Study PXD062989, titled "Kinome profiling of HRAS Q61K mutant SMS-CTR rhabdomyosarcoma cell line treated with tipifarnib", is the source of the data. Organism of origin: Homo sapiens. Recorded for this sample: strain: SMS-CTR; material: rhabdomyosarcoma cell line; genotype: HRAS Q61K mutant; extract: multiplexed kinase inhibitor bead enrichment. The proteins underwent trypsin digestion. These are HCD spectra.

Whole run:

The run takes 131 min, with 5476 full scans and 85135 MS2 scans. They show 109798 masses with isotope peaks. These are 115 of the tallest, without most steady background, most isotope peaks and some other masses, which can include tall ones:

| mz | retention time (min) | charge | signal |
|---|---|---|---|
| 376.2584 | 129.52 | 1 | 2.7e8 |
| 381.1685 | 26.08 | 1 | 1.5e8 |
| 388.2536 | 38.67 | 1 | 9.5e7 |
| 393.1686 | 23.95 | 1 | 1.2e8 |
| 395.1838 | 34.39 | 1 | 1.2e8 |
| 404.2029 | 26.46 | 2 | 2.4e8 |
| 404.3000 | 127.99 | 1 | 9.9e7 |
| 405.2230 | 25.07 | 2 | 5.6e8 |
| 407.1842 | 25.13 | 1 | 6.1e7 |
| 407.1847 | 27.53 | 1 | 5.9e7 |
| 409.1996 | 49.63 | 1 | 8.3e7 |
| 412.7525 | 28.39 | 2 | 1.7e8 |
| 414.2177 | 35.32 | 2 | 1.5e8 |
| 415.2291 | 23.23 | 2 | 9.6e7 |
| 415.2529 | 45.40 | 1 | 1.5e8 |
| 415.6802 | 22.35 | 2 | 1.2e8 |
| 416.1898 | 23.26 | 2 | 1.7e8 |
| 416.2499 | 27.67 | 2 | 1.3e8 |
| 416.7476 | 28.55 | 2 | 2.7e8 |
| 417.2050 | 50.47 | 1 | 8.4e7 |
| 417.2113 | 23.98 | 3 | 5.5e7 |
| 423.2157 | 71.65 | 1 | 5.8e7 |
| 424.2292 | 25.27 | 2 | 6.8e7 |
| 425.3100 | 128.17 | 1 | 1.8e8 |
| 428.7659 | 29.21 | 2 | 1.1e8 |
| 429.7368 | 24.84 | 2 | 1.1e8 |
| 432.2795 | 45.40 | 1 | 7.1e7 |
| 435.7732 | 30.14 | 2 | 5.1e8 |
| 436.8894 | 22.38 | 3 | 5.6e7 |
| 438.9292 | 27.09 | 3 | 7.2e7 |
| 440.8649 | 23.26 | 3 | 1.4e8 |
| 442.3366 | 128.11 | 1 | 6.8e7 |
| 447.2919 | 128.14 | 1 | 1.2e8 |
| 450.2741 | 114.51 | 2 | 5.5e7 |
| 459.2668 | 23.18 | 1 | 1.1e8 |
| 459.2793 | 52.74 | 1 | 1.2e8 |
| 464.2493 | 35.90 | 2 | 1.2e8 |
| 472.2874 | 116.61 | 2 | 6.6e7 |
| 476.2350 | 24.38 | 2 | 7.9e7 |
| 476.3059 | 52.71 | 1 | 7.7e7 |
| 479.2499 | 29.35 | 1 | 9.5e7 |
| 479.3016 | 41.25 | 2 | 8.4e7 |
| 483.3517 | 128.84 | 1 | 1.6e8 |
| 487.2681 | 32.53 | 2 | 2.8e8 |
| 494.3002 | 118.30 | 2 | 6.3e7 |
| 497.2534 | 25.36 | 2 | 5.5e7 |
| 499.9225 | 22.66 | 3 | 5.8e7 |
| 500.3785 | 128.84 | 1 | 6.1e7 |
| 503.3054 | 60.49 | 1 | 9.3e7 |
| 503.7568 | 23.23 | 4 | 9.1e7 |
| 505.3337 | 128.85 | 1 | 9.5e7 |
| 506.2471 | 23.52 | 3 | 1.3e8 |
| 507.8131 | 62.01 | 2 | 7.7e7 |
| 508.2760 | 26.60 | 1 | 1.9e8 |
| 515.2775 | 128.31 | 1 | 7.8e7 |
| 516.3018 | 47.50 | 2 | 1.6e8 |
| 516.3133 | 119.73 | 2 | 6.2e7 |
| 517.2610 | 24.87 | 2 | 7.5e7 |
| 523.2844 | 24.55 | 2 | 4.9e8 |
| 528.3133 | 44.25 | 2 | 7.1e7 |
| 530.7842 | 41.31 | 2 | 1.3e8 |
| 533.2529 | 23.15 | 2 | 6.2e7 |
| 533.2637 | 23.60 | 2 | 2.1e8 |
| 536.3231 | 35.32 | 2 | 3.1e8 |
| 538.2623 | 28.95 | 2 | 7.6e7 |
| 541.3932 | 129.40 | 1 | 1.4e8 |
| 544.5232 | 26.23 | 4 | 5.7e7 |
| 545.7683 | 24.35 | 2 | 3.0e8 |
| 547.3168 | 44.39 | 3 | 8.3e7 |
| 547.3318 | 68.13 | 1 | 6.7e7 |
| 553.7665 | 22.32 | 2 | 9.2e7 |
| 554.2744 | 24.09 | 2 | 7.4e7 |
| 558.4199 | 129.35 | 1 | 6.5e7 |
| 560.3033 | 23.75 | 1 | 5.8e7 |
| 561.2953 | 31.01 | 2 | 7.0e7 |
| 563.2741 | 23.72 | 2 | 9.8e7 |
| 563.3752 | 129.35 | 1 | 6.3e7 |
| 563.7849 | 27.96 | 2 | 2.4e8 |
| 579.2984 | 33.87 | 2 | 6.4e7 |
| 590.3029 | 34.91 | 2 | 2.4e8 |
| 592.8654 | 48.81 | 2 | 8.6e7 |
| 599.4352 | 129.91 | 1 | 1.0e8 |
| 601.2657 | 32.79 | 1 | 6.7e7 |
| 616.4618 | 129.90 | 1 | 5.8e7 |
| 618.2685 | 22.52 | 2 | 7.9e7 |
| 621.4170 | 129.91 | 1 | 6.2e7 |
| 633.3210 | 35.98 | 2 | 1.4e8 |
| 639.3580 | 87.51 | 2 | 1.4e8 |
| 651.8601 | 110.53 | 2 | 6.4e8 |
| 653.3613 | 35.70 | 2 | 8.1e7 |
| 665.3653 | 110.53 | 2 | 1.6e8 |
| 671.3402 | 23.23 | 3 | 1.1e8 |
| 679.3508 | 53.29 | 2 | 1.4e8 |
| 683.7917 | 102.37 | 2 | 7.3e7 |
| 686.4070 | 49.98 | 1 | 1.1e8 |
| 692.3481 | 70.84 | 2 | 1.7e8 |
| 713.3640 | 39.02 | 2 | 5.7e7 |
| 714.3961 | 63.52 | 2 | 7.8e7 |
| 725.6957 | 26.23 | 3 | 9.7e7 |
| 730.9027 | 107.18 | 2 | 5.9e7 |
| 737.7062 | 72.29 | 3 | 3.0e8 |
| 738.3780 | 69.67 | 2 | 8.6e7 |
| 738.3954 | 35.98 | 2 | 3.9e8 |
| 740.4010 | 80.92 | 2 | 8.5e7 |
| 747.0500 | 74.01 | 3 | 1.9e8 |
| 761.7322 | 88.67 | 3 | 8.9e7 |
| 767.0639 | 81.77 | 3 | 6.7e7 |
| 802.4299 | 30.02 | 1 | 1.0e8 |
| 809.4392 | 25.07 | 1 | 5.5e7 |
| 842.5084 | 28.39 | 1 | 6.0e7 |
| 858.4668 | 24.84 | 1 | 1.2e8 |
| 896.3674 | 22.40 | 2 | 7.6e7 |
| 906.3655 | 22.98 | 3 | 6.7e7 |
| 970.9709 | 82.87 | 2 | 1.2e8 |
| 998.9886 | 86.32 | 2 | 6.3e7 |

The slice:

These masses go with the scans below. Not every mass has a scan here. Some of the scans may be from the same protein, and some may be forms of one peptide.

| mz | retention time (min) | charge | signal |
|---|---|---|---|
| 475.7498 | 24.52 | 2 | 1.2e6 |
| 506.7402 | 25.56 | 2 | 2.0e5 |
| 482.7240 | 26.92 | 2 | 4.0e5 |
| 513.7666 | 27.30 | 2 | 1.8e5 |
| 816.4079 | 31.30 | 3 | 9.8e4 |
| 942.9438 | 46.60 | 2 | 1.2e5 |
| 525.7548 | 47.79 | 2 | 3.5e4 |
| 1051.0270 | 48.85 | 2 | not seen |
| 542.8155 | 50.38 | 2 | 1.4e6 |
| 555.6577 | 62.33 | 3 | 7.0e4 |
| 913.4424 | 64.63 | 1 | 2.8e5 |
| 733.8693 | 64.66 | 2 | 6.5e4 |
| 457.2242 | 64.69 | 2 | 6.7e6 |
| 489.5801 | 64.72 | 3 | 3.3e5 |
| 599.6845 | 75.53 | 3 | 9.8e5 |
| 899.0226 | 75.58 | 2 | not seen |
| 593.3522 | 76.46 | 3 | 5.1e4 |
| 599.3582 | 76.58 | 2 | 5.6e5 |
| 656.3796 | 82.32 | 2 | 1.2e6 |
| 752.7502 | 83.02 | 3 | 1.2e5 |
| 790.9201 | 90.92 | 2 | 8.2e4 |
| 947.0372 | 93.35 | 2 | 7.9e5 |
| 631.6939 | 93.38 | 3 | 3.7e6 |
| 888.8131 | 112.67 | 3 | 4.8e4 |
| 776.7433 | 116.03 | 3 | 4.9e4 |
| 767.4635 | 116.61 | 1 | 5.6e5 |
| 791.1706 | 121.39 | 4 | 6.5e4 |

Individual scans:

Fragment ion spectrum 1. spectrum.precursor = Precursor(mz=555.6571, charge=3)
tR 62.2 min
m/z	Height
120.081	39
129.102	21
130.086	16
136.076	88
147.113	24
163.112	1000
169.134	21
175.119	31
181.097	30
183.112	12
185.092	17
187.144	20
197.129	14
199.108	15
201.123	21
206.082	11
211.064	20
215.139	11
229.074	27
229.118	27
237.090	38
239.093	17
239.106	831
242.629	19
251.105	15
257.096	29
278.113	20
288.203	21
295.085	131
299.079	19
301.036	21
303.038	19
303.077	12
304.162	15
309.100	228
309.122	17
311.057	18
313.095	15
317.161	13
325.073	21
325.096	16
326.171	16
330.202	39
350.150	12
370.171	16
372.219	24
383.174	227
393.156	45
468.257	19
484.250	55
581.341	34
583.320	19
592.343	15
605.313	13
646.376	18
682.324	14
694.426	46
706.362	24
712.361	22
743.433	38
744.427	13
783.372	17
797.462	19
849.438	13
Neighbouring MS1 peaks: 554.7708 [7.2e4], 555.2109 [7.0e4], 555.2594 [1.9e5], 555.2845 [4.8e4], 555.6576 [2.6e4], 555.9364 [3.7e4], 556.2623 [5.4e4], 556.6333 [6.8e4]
Marked peaks: y1-H2O = 129.10; y1-NH3 = 130.09; y1 = 147.11; y7^2+ = 372.22; b4 = 468.26; b5 = 581.34; y6 = 646.38; b6 = 694.43; y7 = 743.43
Peptide matches:
- KPQNLLLDPDTAVLK - 80%
Protein: Glycogen synthase kinase-3 beta (GSK3B, P49841), if the peptide is right

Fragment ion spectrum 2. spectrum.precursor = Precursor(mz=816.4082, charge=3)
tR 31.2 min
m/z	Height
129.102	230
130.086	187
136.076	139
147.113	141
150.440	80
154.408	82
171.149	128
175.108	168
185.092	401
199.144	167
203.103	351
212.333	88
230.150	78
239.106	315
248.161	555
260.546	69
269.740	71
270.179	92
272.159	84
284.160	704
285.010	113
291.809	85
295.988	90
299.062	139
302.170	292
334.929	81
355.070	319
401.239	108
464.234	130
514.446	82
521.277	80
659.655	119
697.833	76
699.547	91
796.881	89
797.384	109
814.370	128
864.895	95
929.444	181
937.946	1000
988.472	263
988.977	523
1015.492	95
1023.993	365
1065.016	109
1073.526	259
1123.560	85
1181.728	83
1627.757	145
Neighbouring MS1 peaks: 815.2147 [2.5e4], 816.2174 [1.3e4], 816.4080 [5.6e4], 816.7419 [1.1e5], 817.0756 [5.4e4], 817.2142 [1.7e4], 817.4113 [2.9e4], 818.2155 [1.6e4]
Marked peaks: y1-H2O = 129.10; y1-NH3 = 130.09; Imm-Y = 136.08; y1 = 147.11; internal-VV-CO = 171.15; a2 = 175.11; b2-H2O = 185.09; internal-VV = 199.14; b2 = 203.10; y2-H2O = 230.15; y2 = 248.16; internal-VVA = 270.18; internal-VAT = 272.16; b3-H2O = 284.16; b3 = 302.17; b4 = 401.24; y4 = 464.23; y14^2+ = 796.88; y14^2+ isotope = 797.38; y17^2+ = 937.95; y18^2+ = 988.47; y18^2+ isotope = 988.98; y19^2+ = 1023.99; y20-NH3^2+ = 1065.02; y20^2+ = 1073.53
Peptide matches:
- TTVVATPGQGPDRPQEVSYTDTK - 90%
Protein: Glycogen synthase kinase-3 beta (GSK3B, P49841)

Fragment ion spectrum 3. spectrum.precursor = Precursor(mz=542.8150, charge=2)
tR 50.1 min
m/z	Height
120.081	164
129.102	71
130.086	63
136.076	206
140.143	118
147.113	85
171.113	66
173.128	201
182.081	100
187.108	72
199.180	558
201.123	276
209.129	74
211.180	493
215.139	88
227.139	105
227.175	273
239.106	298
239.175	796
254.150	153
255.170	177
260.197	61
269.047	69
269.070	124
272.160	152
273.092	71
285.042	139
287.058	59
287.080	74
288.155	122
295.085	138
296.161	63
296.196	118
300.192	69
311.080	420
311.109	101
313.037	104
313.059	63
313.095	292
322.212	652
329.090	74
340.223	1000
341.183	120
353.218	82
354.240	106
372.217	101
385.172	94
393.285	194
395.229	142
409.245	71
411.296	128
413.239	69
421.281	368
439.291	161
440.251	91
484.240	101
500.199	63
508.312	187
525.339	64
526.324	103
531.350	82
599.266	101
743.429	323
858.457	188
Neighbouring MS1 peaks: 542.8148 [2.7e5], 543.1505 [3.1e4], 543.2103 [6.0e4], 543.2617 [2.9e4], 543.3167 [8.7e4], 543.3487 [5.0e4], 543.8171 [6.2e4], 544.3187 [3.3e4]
Marked peaks: y1-H2O = 129.10; y1-NH3 = 130.09; y1 = 147.11; a2 = 199.18; b2 = 227.18; y2 = 260.20; y7^2+ = 372.22; y5 = 531.35; y7 = 743.43; y8 = 858.46
Peptide matches:
- LLDPDTAVLK - 75%
Protein: Glycogen synthase kinase-3 beta (GSK3B, P49841), if the peptide is right

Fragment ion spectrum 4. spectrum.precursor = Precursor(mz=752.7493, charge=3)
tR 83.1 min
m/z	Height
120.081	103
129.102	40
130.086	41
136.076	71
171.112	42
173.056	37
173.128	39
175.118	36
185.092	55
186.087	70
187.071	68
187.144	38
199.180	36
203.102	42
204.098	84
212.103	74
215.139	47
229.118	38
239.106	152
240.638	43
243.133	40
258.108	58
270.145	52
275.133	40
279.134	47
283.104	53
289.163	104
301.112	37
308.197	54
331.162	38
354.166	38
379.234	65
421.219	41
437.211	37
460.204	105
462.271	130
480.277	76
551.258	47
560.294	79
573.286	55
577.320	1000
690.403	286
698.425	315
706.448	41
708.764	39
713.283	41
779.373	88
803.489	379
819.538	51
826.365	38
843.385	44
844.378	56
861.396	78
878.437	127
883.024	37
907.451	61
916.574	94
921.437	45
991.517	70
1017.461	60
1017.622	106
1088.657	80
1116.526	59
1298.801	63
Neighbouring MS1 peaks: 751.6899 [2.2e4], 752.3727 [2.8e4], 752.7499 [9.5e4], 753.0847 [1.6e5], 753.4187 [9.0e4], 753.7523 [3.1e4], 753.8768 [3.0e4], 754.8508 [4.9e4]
Marked peaks: y1 = 175.12; b2-H2O = 185.09; internal-TI-CO = 187.14; b2 = 203.10; internal-NP = 212.10; internal-TI = 215.14; y4^2+ = 240.64; internal-EL = 243.13; internal-QE = 258.11; y5^2+ = 289.16; internal-PPL = 308.20; b3 = 331.16; internal-PPLA = 379.23; b4 = 460.20; y5-NH3 = 560.29; b5 = 573.29; y5 = 577.32; y6 = 690.40; y13^2+ = 698.43; y7 = 803.49; b8-H2O = 843.39; b8 = 861.40; y8 = 916.57; y9 = 1017.62; y10 = 1088.66; y12 = 1298.80
Peptide matches:
- TTQELSSNPPLATILIPPHAR - 99%
Protein: Glycogen synthase kinase-3 beta (GSK3B, P49841)

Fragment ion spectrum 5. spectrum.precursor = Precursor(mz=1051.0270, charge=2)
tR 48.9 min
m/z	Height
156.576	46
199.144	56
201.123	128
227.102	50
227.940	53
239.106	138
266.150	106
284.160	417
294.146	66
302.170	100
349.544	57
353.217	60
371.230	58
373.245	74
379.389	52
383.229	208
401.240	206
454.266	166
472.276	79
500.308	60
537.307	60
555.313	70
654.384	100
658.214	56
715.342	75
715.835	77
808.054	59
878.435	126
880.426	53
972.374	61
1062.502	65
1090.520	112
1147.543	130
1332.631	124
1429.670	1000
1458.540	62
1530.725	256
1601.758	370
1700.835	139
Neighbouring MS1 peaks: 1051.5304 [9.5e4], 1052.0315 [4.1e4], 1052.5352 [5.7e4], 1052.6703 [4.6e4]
Marked peaks: internal-VV = 199.14; b2 = 201.12; b3-H2O = 284.16; b3 = 302.17; internal-TVVA = 371.23; a4 = 373.25; b4-H2O = 383.23; b4 = 401.24; b5 = 500.31; b7-H2O = 654.38; y13^2+ = 715.34; y7 = 878.44; y9 = 1090.52; y10 = 1147.54; y12 = 1332.63; y13 = 1429.67; y14 = 1530.73; y15 = 1601.76; y16 = 1700.84
Peptide matches:
- VTTVVATPGQGPDRPQEVSY - 99%
Protein: Glycogen synthase kinase-3 beta (GSK3B, P49841)

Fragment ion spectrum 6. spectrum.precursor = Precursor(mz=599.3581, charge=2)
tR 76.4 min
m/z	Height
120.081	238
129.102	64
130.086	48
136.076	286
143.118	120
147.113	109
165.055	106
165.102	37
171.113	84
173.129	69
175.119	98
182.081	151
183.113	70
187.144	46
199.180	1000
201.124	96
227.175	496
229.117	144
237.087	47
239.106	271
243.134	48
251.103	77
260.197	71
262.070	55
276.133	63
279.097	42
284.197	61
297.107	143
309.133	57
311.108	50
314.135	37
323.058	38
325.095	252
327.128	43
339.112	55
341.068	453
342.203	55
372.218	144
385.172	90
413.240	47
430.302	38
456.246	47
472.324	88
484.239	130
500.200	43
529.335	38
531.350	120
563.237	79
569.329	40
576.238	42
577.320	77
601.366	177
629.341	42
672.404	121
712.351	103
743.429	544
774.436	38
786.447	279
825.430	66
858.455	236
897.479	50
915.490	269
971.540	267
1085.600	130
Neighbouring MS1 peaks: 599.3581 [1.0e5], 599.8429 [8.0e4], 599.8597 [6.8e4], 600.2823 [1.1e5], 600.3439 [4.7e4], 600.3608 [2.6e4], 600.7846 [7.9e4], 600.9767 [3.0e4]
Marked peaks: y1-H2O = 129.10; y1-NH3 = 130.09; y1 = 147.11; a2 = 199.18; b2 = 227.18; y2 = 260.20; internal-AVL = 284.20; internal-PDT = 314.14; internal-LLD = 342.20; y7^2+ = 372.22; internal-PDTA = 385.17; y4 = 430.30; internal-PDTAV = 484.24; y5 = 531.35; y7 = 743.43; y8 = 858.46; y9 = 971.54
Peptide matches:
- LLLDPDTAVLK - 99%
Protein: Glycogen synthase kinase-3 beta (GSK3B, P49841)

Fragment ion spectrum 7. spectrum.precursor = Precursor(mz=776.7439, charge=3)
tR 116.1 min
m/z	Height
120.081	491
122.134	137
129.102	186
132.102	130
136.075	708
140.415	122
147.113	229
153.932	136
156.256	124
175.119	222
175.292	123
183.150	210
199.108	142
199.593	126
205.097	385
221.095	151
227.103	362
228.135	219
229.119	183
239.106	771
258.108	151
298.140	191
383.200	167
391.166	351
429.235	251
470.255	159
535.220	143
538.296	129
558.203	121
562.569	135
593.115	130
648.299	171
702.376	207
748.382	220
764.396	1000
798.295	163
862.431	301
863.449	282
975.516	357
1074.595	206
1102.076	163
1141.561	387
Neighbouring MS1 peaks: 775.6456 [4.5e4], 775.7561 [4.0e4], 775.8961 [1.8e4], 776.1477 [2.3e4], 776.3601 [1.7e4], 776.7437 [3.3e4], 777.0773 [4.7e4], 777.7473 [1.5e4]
Marked peaks: Imm-Y = 136.08; y1 = 175.12; b2-NH3 = 227.10; y4 = 538.30; b6 = 748.38; y6 = 764.40; b7 = 862.43; y7 = 863.45; b8 = 975.52; b9 = 1074.60; y9 = 1141.56
Peptide matches:
- KDEVYLNLVLDYVPETVYR - 99%
Protein: Glycogen synthase kinase-3 beta (GSK3B, P49841)

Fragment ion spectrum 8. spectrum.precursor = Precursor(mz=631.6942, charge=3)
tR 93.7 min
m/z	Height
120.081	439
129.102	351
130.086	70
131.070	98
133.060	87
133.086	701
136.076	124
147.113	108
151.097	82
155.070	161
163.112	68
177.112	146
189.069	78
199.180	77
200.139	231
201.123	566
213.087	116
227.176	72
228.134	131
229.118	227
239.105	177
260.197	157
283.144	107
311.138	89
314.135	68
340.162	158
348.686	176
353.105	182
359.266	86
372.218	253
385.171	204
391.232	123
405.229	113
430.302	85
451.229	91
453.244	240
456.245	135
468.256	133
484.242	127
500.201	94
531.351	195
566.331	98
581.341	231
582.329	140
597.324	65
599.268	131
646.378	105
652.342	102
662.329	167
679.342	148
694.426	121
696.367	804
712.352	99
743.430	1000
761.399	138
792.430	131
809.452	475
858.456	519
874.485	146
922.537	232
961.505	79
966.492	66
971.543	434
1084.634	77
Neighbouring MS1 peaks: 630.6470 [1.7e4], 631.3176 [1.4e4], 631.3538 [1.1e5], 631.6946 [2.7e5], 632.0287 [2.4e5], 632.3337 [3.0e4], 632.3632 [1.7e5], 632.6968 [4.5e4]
Compared with scan 6, the neutral mass is about 695.36 Da heavier. Recurring here: scan 6's y1, y2, y4, y5, y7, y7^2+, y8 and y9. Moved by the same mass: that scan's b2 to 922.54 (b8 here).
Marked peaks: y1-H2O = 129.10; y1-NH3 = 130.09; y1 = 147.11; internal-LL-CO = 199.18; internal-NL-CO = 200.14; a2 = 201.12; internal-DP = 213.09; internal-LL = 227.18; internal-NL = 228.13; b2 = 229.12; y2 = 260.20; internal-PDT = 314.14; internal-PQN = 340.16; b6^2+ = 348.69; y3 = 359.27; y7^2+ = 372.22; internal-PDTA = 385.17; b7^2+ = 405.23; y4 = 430.30; internal-PQNL = 453.24; internal-KPQN = 468.26; internal-PDTAV = 484.24; y5 = 531.35; internal-PQNLL = 566.33; b5 = 582.33; internal-PDTAVL = 597.32; y6 = 646.38; b6-NH3 = 679.34; b6 = 696.37; y7 = 743.43; b7-NH3 = 792.43; b7 = 809.45; y8 = 858.46; b8 = 922.54; y9 = 971.54; y10 = 1084.63
Peptide matches:
- DIKPQNLLLDPDTAVLK - 99%
Protein: Glycogen synthase kinase-3 beta (GSK3B, P49841)

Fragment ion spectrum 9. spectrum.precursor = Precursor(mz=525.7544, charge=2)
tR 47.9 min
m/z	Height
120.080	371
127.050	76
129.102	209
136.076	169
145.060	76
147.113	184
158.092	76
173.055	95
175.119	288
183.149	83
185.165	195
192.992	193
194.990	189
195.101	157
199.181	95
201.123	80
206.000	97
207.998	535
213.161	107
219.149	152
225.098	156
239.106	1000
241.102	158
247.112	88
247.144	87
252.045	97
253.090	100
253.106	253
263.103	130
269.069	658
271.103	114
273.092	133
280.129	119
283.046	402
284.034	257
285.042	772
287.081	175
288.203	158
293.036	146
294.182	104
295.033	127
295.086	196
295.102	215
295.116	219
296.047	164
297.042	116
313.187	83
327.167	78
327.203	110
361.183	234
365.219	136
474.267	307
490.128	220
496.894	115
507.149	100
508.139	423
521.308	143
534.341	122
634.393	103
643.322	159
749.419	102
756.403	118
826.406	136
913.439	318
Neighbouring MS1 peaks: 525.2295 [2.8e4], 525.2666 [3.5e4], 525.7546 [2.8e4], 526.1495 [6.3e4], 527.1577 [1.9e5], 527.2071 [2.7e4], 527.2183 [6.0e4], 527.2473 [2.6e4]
Marked peaks: Imm-F = 120.08; y1-NH3 = 158.09; y1 = 175.12; b2 = 225.10; y2 = 288.20; y6 = 826.41; y7 = 913.44
Peptide matches:
- HSFFDELR - 55%
Protein: Glycogen synthase kinase-3 beta (GSK3B, P49841) (or a close relative), if the peptide is right

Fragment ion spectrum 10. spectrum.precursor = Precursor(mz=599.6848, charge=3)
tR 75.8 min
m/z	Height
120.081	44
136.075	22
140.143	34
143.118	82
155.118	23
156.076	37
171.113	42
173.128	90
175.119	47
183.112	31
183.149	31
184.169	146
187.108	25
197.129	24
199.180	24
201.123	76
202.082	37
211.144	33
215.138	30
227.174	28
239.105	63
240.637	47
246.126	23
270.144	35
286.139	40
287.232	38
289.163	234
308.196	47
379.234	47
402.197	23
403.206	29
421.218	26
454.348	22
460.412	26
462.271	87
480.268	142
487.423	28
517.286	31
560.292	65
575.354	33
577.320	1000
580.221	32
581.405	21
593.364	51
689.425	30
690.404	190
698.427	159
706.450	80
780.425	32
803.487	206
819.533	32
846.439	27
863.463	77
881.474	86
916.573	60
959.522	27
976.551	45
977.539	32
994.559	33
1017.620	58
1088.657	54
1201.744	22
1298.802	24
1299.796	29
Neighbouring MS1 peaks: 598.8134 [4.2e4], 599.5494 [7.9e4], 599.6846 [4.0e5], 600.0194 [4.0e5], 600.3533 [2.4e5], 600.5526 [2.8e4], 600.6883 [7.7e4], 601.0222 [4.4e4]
Relative to scan 4, this peptide measures about 459.19 Da lighter. Shared peaks include that scan's y5^2+, y6, y7, y8, y9, y10, y12 and y13^2+. Shifted by that mass: scan 4's b8 to 402.20 (b4 here).
Marked peaks: a2 = 173.13; y1 = 175.12; b2-H2O = 183.11; internal-PL-CO = 183.15; internal-TI-H2O = 197.13; internal-IL-CO = 199.18; b2 = 201.12; internal-SN = 202.08; internal-PL = 211.14; internal-TI = 215.14; internal-IL = 227.17; y4^2+ = 240.64; b3-H2O = 270.14; y5^2+ = 289.16; internal-PPL = 308.20; internal-PPLA = 379.23; b4 = 402.20; internal-PPHA = 403.21; y4 = 480.27; y5-NH3 = 560.29; y5 = 577.32; internal-PPLATI = 593.36; y13-H2O^2+ = 689.43; y6 = 690.40; y13^2+ = 698.43; b8 = 780.43; y7 = 803.49; b9-H2O = 863.46; b9 = 881.47; y8 = 916.57; b10-H2O = 976.55; b10-NH3 = 977.54; b10 = 994.56; y9 = 1017.62; y10 = 1088.66; y11 = 1201.74; y12 = 1298.80; y12 isotope = 1299.80
Peptide matches:
- LSSNPPLATILIPPHAR - 99%
Protein: Glycogen synthase kinase-3 beta (GSK3B, P49841)

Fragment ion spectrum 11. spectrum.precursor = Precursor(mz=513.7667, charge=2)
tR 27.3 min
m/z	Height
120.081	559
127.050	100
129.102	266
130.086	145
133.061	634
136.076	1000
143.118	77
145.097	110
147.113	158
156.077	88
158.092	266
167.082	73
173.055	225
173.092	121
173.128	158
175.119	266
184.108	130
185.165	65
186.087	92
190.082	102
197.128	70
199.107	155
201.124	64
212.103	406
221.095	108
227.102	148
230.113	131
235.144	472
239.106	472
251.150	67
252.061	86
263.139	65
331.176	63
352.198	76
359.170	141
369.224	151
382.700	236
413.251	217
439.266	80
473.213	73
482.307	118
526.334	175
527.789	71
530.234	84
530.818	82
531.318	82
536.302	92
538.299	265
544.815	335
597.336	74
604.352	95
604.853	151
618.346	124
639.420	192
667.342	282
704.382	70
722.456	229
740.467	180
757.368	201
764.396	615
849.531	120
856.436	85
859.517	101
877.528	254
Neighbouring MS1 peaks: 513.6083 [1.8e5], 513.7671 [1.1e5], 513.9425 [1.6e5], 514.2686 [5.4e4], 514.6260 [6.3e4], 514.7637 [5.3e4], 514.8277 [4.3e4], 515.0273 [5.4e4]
Against scan 7, the neutral mass is about 1301.69 Da lighter. Shared peaks include that scan's y1, y4 and y6.
Marked peaks: Imm-Y = 136.08; y1-NH3 = 158.09; y1 = 175.12; a2 = 235.14; b2 = 263.14; y6^2+ = 382.70; y4 = 538.30; y5 = 667.34; y6 = 764.40
Peptide matches:
- YVPETVYR - 95%
Protein: Glycogen synthase kinase-3 beta (GSK3B, P49841) (or a close relative)

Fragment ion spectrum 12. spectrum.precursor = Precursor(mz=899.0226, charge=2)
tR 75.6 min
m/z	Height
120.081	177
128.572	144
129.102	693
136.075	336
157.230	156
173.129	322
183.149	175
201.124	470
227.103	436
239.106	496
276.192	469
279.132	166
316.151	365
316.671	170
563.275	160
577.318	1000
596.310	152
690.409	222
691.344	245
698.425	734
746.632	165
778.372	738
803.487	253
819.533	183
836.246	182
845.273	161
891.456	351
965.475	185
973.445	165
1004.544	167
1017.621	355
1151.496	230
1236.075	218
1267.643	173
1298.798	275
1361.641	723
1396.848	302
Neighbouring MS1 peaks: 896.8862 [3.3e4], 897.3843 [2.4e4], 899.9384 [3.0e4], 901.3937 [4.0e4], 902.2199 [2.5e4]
Same neutral mass as scan 10, in a different charge state and at about the same time. Shared peaks include scan 10's b2, y5, y6, y7, y9, y12 and y13^2+.
Marked peaks: a2 = 173.13; b2 = 201.12; y5 = 577.32; b6 = 596.31; y6 = 690.41; y13^2+ = 698.43; y7 = 803.49; y9 = 1017.62; y12 = 1298.80; b14-H2O = 1396.85
Peptide matches:
- LSSNPPLATILIPPHAR - 99%
Protein: Glycogen synthase kinase-3 beta (GSK3B, P49841)

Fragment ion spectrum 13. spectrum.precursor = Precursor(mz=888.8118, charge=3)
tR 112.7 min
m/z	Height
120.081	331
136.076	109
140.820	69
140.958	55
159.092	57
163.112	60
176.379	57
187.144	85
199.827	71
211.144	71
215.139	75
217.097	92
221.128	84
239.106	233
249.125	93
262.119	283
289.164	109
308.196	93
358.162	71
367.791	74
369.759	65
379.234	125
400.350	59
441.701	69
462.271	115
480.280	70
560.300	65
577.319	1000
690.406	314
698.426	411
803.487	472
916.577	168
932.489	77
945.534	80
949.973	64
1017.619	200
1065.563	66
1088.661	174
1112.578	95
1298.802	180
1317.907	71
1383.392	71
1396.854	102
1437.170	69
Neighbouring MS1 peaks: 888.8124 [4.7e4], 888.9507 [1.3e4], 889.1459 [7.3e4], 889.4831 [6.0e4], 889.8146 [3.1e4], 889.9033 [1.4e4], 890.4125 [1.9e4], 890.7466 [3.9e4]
Compared with scan 4, this peptide measures about 408.19 Da heavier. Recurring here: that scan's y5^2+, y6, y7, y8, y9, y10, y12 and y13^2+.
Marked peaks: Imm-F = 120.08; internal-TI-CO = 187.14; internal-PL = 211.14; internal-TI = 215.14; internal-FT-CO = 221.13; internal-FT = 249.13; b2 = 262.12; y5^2+ = 289.16; internal-PPL = 308.20; internal-PPLA = 379.23; internal-PPLAT = 480.28; y5-NH3 = 560.30; y5 = 577.32; y6 = 690.41; y13^2+ = 698.43; y7 = 803.49; y8 = 916.58; y9 = 1017.62; y10 = 1088.66; y12 = 1298.80
Peptide matches:
- FNFTTQELSSNPPLATILIPPHAR - 90%
Protein: Glycogen synthase kinase-3 beta (GSK3B, P49841)

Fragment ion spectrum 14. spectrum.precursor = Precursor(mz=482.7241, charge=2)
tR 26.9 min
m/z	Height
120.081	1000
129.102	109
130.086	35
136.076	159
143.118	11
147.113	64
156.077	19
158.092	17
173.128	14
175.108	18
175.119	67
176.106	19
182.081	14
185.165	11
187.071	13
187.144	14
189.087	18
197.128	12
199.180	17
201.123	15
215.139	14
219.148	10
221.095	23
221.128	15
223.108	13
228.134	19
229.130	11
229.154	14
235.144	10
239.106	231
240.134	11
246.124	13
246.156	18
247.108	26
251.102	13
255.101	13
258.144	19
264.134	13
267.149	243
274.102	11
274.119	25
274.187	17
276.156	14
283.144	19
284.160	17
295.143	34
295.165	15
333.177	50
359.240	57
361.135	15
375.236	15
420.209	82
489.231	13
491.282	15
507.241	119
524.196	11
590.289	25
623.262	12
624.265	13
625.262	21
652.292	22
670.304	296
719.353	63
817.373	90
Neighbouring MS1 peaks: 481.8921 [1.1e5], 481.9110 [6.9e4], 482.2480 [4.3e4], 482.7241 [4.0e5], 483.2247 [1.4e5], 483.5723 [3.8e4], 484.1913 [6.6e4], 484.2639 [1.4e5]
Marked peaks: Imm-F = 120.08; y1-H2O = 129.10; y1-NH3 = 130.09; Imm-Y = 136.08; y1 = 147.11; internal-GE = 187.07; internal-YS-CO = 223.11; internal-YS = 251.10; y2-H2O = 258.14; a2 = 267.15; internal-SGE = 274.10; y2 = 276.16; b2 = 295.14; y3 = 333.18; internal-SSGE = 361.14; y4 = 420.21; y5-H2O = 489.23; y5 = 507.24; y6-H2O = 652.29; y6 = 670.30; y7 = 817.37
Peptide matches:
- FFYSSGEK - 99%
Protein: Glycogen synthase kinase-3 beta (GSK3B, P49841) (or a close relative)

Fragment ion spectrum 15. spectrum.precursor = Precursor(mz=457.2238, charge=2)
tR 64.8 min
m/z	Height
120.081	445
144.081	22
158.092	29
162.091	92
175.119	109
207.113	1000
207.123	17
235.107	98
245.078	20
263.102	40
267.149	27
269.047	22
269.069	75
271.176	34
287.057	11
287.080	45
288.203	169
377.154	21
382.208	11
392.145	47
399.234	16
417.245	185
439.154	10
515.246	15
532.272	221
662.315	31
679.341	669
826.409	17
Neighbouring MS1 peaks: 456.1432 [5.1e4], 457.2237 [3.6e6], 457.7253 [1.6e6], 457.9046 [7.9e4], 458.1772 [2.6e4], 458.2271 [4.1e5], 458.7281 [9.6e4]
Marked peaks: Imm-F = 120.08; y1-NH3 = 158.09; y1 = 175.12; a2 = 207.11; b2 = 235.11; internal-DE = 245.08; internal-FD = 263.10; y2-NH3 = 271.18; y2 = 288.20; internal-FDE = 392.15; y3-H2O = 399.23; y3 = 417.25; y4-NH3 = 515.25; y4 = 532.27; y5-NH3 = 662.32; y5 = 679.34; y6 = 826.41
Peptide matches:
- SFFDELR - 99%
Protein: Glycogen synthase kinase-3 beta (GSK3B, P49841) (or a close relative)

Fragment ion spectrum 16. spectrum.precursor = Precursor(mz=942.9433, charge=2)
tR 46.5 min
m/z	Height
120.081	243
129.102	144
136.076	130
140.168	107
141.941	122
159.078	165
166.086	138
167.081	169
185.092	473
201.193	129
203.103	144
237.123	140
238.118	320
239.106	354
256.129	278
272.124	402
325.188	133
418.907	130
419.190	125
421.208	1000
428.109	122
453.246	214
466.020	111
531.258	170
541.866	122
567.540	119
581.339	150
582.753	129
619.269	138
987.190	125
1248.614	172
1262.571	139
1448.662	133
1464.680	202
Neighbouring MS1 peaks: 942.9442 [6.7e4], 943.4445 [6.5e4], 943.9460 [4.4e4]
Marked peaks: Imm-F = 120.08; internal-SA = 159.08; y1 = 166.09; b2-H2O = 185.09; b2 = 203.10; y2 = 237.12; internal-PSA-H2O = 238.12; internal-PSA = 256.13; b3-H2O = 272.12; internal-PVQ = 325.19; b4-H2O = 419.19; y4 = 421.21; internal-PVQQ = 453.25; y5-H2O = 531.26; b6-H2O = 619.27; y11 = 1248.61; b13 = 1464.68
Peptide matches:
- TTSFAESC[Carbamidomethyl]KPVQQPSAF - 90%
Protein: Glycogen synthase kinase-3 beta (GSK3B, P49841)

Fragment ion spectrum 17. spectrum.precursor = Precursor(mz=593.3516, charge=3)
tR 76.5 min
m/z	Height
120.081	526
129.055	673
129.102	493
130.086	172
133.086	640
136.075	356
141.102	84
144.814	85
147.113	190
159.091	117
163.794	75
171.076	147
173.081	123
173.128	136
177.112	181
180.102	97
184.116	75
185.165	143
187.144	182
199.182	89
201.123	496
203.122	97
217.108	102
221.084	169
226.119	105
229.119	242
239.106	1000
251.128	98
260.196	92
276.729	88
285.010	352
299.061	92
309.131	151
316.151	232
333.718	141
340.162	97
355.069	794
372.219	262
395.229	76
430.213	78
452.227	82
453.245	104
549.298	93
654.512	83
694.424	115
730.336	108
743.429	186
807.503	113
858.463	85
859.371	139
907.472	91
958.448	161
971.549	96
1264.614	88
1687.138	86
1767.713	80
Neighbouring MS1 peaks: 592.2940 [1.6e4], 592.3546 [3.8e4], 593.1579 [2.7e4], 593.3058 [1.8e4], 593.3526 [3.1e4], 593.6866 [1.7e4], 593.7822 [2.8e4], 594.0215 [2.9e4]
Compared with scan 8, the neutral mass is about 115.03 Da lighter. The peaks in common include that scan's y1, y2, y7, y7^2+ and y8. Shifted by that mass: scan 8's b7 to 694.42 (b6 here), b8 to 807.50 (b7 here).
Marked peaks: y1-H2O = 129.10; y1-NH3 = 130.09; y1 = 147.11; y2 = 260.20; y7^2+ = 372.22; b6 = 694.42; y7 = 743.43; b7 = 807.50; y8 = 858.46
Peptide matches:
- IKPQNLLLDPDTAVLK - 90%
Protein: Glycogen synthase kinase-3 beta (GSK3B, P49841)

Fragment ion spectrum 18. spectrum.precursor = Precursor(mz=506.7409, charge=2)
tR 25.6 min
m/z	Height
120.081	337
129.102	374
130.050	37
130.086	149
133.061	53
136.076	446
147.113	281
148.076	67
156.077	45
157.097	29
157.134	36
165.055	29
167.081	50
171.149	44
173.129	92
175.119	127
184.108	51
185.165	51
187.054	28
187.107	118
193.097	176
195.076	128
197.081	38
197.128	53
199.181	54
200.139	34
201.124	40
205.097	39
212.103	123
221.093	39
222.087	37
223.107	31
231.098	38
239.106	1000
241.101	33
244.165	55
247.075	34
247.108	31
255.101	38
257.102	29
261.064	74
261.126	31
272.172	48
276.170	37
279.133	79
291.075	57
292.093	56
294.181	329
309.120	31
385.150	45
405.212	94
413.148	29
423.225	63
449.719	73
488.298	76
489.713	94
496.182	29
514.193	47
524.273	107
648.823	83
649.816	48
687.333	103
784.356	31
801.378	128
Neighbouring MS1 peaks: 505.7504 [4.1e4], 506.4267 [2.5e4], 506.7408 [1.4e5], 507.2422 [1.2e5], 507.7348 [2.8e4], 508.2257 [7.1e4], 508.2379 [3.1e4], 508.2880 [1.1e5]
Marked peaks: Imm-F = 120.08; y1-H2O = 129.10; y1-NH3 = 130.09; Imm-Y = 136.08; y1 = 147.11; a2 = 184.11; b2-NH3 = 195.08; b2 = 212.10; y2-H2O = 276.17; y2 = 294.18; b3-NH3 = 309.12; y3-H2O = 405.21; y3 = 423.23; y7^2+ = 449.72; y4 = 524.27; y5 = 687.33; y6-NH3 = 784.36; y6 = 801.38
Peptide matches:
- NPNYTEFK - 99%
Protein: Glycogen synthase kinase-3 beta (GSK3B, P49841) (or a close relative)

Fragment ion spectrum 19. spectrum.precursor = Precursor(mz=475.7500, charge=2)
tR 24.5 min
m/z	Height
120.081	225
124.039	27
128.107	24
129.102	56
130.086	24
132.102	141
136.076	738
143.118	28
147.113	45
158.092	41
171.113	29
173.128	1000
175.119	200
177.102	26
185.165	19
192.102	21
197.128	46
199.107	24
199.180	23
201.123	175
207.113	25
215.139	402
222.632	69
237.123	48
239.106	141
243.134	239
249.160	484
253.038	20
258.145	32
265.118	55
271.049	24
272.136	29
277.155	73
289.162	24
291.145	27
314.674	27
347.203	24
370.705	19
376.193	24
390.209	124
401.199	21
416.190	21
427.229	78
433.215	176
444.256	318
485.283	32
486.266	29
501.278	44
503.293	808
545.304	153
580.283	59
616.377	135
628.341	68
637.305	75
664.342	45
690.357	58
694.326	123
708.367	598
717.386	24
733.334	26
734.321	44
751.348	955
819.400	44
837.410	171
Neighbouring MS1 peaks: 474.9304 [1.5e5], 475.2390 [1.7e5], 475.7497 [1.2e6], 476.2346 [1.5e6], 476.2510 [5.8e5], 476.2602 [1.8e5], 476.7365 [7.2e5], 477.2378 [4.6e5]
Marked peaks: Imm-Y = 136.08; y1-NH3 = 158.09; y1 = 175.12; a2 = 215.14; y4^2+ = 222.63; b2 = 243.13; y3 = 347.20; y4-NH3 = 427.23; y4 = 444.26; y5 = 545.30; y6-H2O = 690.36; y6 = 708.37; y7-H2O = 819.40; y7 = 837.41
Peptide matches:
- LEYTPTAR - 99%
Protein: Glycogen synthase kinase-3 beta (GSK3B, P49841)

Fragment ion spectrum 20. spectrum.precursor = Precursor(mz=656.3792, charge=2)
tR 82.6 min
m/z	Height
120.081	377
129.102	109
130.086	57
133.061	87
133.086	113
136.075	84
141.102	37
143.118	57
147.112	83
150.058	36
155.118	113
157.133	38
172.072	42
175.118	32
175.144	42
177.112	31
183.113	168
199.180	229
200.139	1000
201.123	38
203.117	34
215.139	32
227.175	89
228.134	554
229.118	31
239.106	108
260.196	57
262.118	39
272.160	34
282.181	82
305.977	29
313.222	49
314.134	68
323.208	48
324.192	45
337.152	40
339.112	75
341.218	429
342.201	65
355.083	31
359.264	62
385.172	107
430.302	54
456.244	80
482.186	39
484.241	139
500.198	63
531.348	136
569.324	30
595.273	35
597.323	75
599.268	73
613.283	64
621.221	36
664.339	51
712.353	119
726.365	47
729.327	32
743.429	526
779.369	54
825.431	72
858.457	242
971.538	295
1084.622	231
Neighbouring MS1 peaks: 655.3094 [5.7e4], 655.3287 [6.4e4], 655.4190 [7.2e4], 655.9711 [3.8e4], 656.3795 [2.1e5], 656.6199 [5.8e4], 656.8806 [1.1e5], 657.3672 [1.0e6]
Against scan 6, this peptide measures about 114.04 Da heavier. Shared peaks include scan 6's y1, y2, y4, y5, y7, y8 and y9. Shifted by that mass: scan 6's b2 to 341.22 (b3 here).
Marked peaks: y1-H2O = 129.10; y1-NH3 = 130.09; y1 = 147.11; internal-LL-CO = 199.18; a2 = 200.14; internal-LD-CO = 201.12; internal-LL = 227.18; b2 = 228.13; internal-LD = 229.12; y2 = 260.20; internal-TAV = 272.16; a3 = 313.22; internal-PDT = 314.13; b3-H2O = 323.21; b3-NH3 = 324.19; b3 = 341.22; internal-LLD = 342.20; y3 = 359.26; internal-PDTA = 385.17; y4 = 430.30; internal-PDTAV = 484.24; y5 = 531.35; b5 = 569.32; internal-PDTAVL = 597.32; y7 = 743.43; y8 = 858.46; y9 = 971.54; y10 = 1084.62
Peptide matches:
- NLLLDPDTAVLK - 99%
Protein: Glycogen synthase kinase-3 beta (GSK3B, P49841)

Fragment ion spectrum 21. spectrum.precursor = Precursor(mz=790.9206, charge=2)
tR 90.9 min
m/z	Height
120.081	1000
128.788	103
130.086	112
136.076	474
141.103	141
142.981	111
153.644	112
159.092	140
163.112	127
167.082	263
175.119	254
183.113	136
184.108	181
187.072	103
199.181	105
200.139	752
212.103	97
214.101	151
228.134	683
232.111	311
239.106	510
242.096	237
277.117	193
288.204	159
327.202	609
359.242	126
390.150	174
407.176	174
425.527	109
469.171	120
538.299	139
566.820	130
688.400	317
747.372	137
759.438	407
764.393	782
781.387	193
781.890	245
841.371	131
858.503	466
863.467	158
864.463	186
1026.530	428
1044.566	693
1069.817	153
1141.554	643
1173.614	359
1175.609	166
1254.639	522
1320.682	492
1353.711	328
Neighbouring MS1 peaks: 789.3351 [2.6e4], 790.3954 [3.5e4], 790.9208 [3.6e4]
Compared with scan 11, this peptide measures about 554.31 Da heavier. Recurring here: that scan's y1, y4 and y6.
Marked peaks: Imm-Y = 136.08; y1 = 175.12; a2 = 200.14; b2 = 228.13; b3 = 327.20; y4 = 538.30; y6-NH3 = 747.37; y6 = 764.39; y7 = 863.47; y8 = 1026.53; y9 = 1141.55; y10 = 1254.64; y11 = 1353.71
Peptide matches:
- NLVLDYVPETVYR - 99%
Protein: Glycogen synthase kinase-3 beta (GSK3B, P49841)

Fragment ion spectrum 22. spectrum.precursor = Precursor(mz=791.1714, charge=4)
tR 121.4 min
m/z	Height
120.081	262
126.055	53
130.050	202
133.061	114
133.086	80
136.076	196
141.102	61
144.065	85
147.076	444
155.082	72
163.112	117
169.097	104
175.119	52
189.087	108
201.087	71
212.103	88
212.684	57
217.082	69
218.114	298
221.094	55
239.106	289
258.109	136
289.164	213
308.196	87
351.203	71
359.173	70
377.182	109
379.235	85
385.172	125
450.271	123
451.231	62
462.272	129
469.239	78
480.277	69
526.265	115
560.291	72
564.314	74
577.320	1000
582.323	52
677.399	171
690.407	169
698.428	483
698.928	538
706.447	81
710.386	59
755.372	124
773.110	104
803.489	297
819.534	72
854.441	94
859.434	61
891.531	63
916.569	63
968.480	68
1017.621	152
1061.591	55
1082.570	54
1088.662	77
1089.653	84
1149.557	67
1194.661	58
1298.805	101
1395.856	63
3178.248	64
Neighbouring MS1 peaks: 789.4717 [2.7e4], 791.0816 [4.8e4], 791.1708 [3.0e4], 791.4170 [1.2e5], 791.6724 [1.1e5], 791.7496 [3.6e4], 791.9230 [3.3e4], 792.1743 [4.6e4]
Relative to scan 13, this peptide measures about 497.24 Da heavier. Recurring here: that scan's y5^2+, y6, y7, y8, y9, y10, y12 and y13^2+.
Marked peaks: Imm-F = 120.08; y1 = 175.12; a2 = 189.09; b2 = 217.08; y5^2+ = 289.16; internal-PPL = 308.20; internal-PPLA = 379.24; b4 = 385.17; y5-NH3 = 560.29; y5 = 577.32; y6 = 690.41; y13^2+ = 698.43; y13^2+ isotope = 698.93; y7 = 803.49; y8 = 916.57; y9 = 1017.62; y10 = 1088.66; y12 = 1298.81; y13 = 1395.86
Peptide matches:
- DTPALFNFTTQELSSNPPLATILIPPHAR - 90%
Protein: Glycogen synthase kinase-3 beta (GSK3B, P49841)

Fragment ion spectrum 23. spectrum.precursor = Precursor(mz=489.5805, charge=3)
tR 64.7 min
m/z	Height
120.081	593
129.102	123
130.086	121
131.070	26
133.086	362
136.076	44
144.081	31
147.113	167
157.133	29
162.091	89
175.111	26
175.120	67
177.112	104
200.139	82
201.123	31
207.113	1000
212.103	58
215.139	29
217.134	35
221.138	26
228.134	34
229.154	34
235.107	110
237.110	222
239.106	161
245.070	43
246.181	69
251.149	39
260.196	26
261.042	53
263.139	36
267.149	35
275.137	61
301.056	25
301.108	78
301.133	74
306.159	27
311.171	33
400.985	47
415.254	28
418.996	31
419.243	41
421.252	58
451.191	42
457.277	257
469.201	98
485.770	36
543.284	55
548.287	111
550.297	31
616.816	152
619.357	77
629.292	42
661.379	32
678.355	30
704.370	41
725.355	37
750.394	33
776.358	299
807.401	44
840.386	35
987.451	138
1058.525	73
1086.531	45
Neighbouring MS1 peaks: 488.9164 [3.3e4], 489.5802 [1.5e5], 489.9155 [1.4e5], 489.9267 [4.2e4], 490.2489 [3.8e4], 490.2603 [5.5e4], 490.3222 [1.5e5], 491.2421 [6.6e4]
Marked peaks: Imm-F = 120.08; y1-H2O = 129.10; y1-NH3 = 130.09; y1 = 147.11; a2 = 207.11; internal-PN = 212.10; y2-NH3 = 229.15; b2 = 235.11; y2 = 246.18; internal-PNV = 311.17; y7^2+ = 421.25; y4 = 457.28; y8^2+ = 485.77; y9^2+ = 543.28; y10^2+ = 616.82
Peptide matches:
- SFFDELRDPNVK - 99%
Protein: Glycogen synthase kinase-3 beta (GSK3B, P49841)

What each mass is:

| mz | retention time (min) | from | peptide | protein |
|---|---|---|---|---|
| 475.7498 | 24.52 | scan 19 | LEYTPTAR | GSK3B |
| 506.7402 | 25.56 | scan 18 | NPNYTEFK | GSK3B (or a close relative) |
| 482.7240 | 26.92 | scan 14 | FFYSSGEK | GSK3B (or a close relative) |
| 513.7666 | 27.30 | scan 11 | YVPETVYR | GSK3B (or a close relative) |
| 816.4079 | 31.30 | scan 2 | TTVVATPGQGPDRPQEVSYTDTK | GSK3B |
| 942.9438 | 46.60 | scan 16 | TTSFAESC[Carbamidomethyl]KPVQQPSAF | GSK3B |
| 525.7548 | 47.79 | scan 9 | HSFFDELR (uncertain) | GSK3B (or a close relative), if the peptide is right |
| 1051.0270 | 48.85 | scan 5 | VTTVVATPGQGPDRPQEVSY | GSK3B |
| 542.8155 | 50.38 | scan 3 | LLDPDTAVLK (uncertain) | GSK3B, if the peptide is right |
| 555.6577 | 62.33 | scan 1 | KPQNLLLDPDTAVLK (uncertain) | GSK3B, if the peptide is right |
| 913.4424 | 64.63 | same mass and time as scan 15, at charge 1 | SFFDELR | GSK3B (or a close relative) |
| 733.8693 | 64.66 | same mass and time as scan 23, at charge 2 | SFFDELRDPNVK | GSK3B |
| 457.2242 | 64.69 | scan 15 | SFFDELR | GSK3B (or a close relative) |
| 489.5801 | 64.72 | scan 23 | SFFDELRDPNVK | GSK3B |
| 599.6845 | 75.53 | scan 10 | LSSNPPLATILIPPHAR | GSK3B |
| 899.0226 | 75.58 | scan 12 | LSSNPPLATILIPPHAR | GSK3B |
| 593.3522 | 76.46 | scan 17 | IKPQNLLLDPDTAVLK | GSK3B |
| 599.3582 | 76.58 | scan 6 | LLLDPDTAVLK | GSK3B |
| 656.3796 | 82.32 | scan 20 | NLLLDPDTAVLK | GSK3B |
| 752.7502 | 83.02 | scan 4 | TTQELSSNPPLATILIPPHAR | GSK3B |
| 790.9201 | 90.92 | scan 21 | NLVLDYVPETVYR | GSK3B |
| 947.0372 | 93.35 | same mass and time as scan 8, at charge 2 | DIKPQNLLLDPDTAVLK | GSK3B |
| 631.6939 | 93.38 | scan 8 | DIKPQNLLLDPDTAVLK | GSK3B |
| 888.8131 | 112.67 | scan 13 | FNFTTQELSSNPPLATILIPPHAR | GSK3B |
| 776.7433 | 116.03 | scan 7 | KDEVYLNLVLDYVPETVYR | GSK3B |
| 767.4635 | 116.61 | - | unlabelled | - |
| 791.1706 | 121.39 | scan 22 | DTPALFNFTTQELSSNPPLATILIPPHAR | GSK3B |

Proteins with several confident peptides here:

- Scans 2, 4, 5, 6, 7, 8, 10, 11, 12, 13, 14, 15, 16, 17, 18, 19, 20, 21, 22 and 23: 19 peptides of Glycogen synthase kinase-3 beta (GSK3B, P49841). These scans cover residues 7-23, 37-60, 115-141, 181-197, 285-292, 321-328, 338-349 and 355-383 of its 420 residues. 4 of the peptides could also come from a close relative. Scans 1, 3 and 9 may belong here too.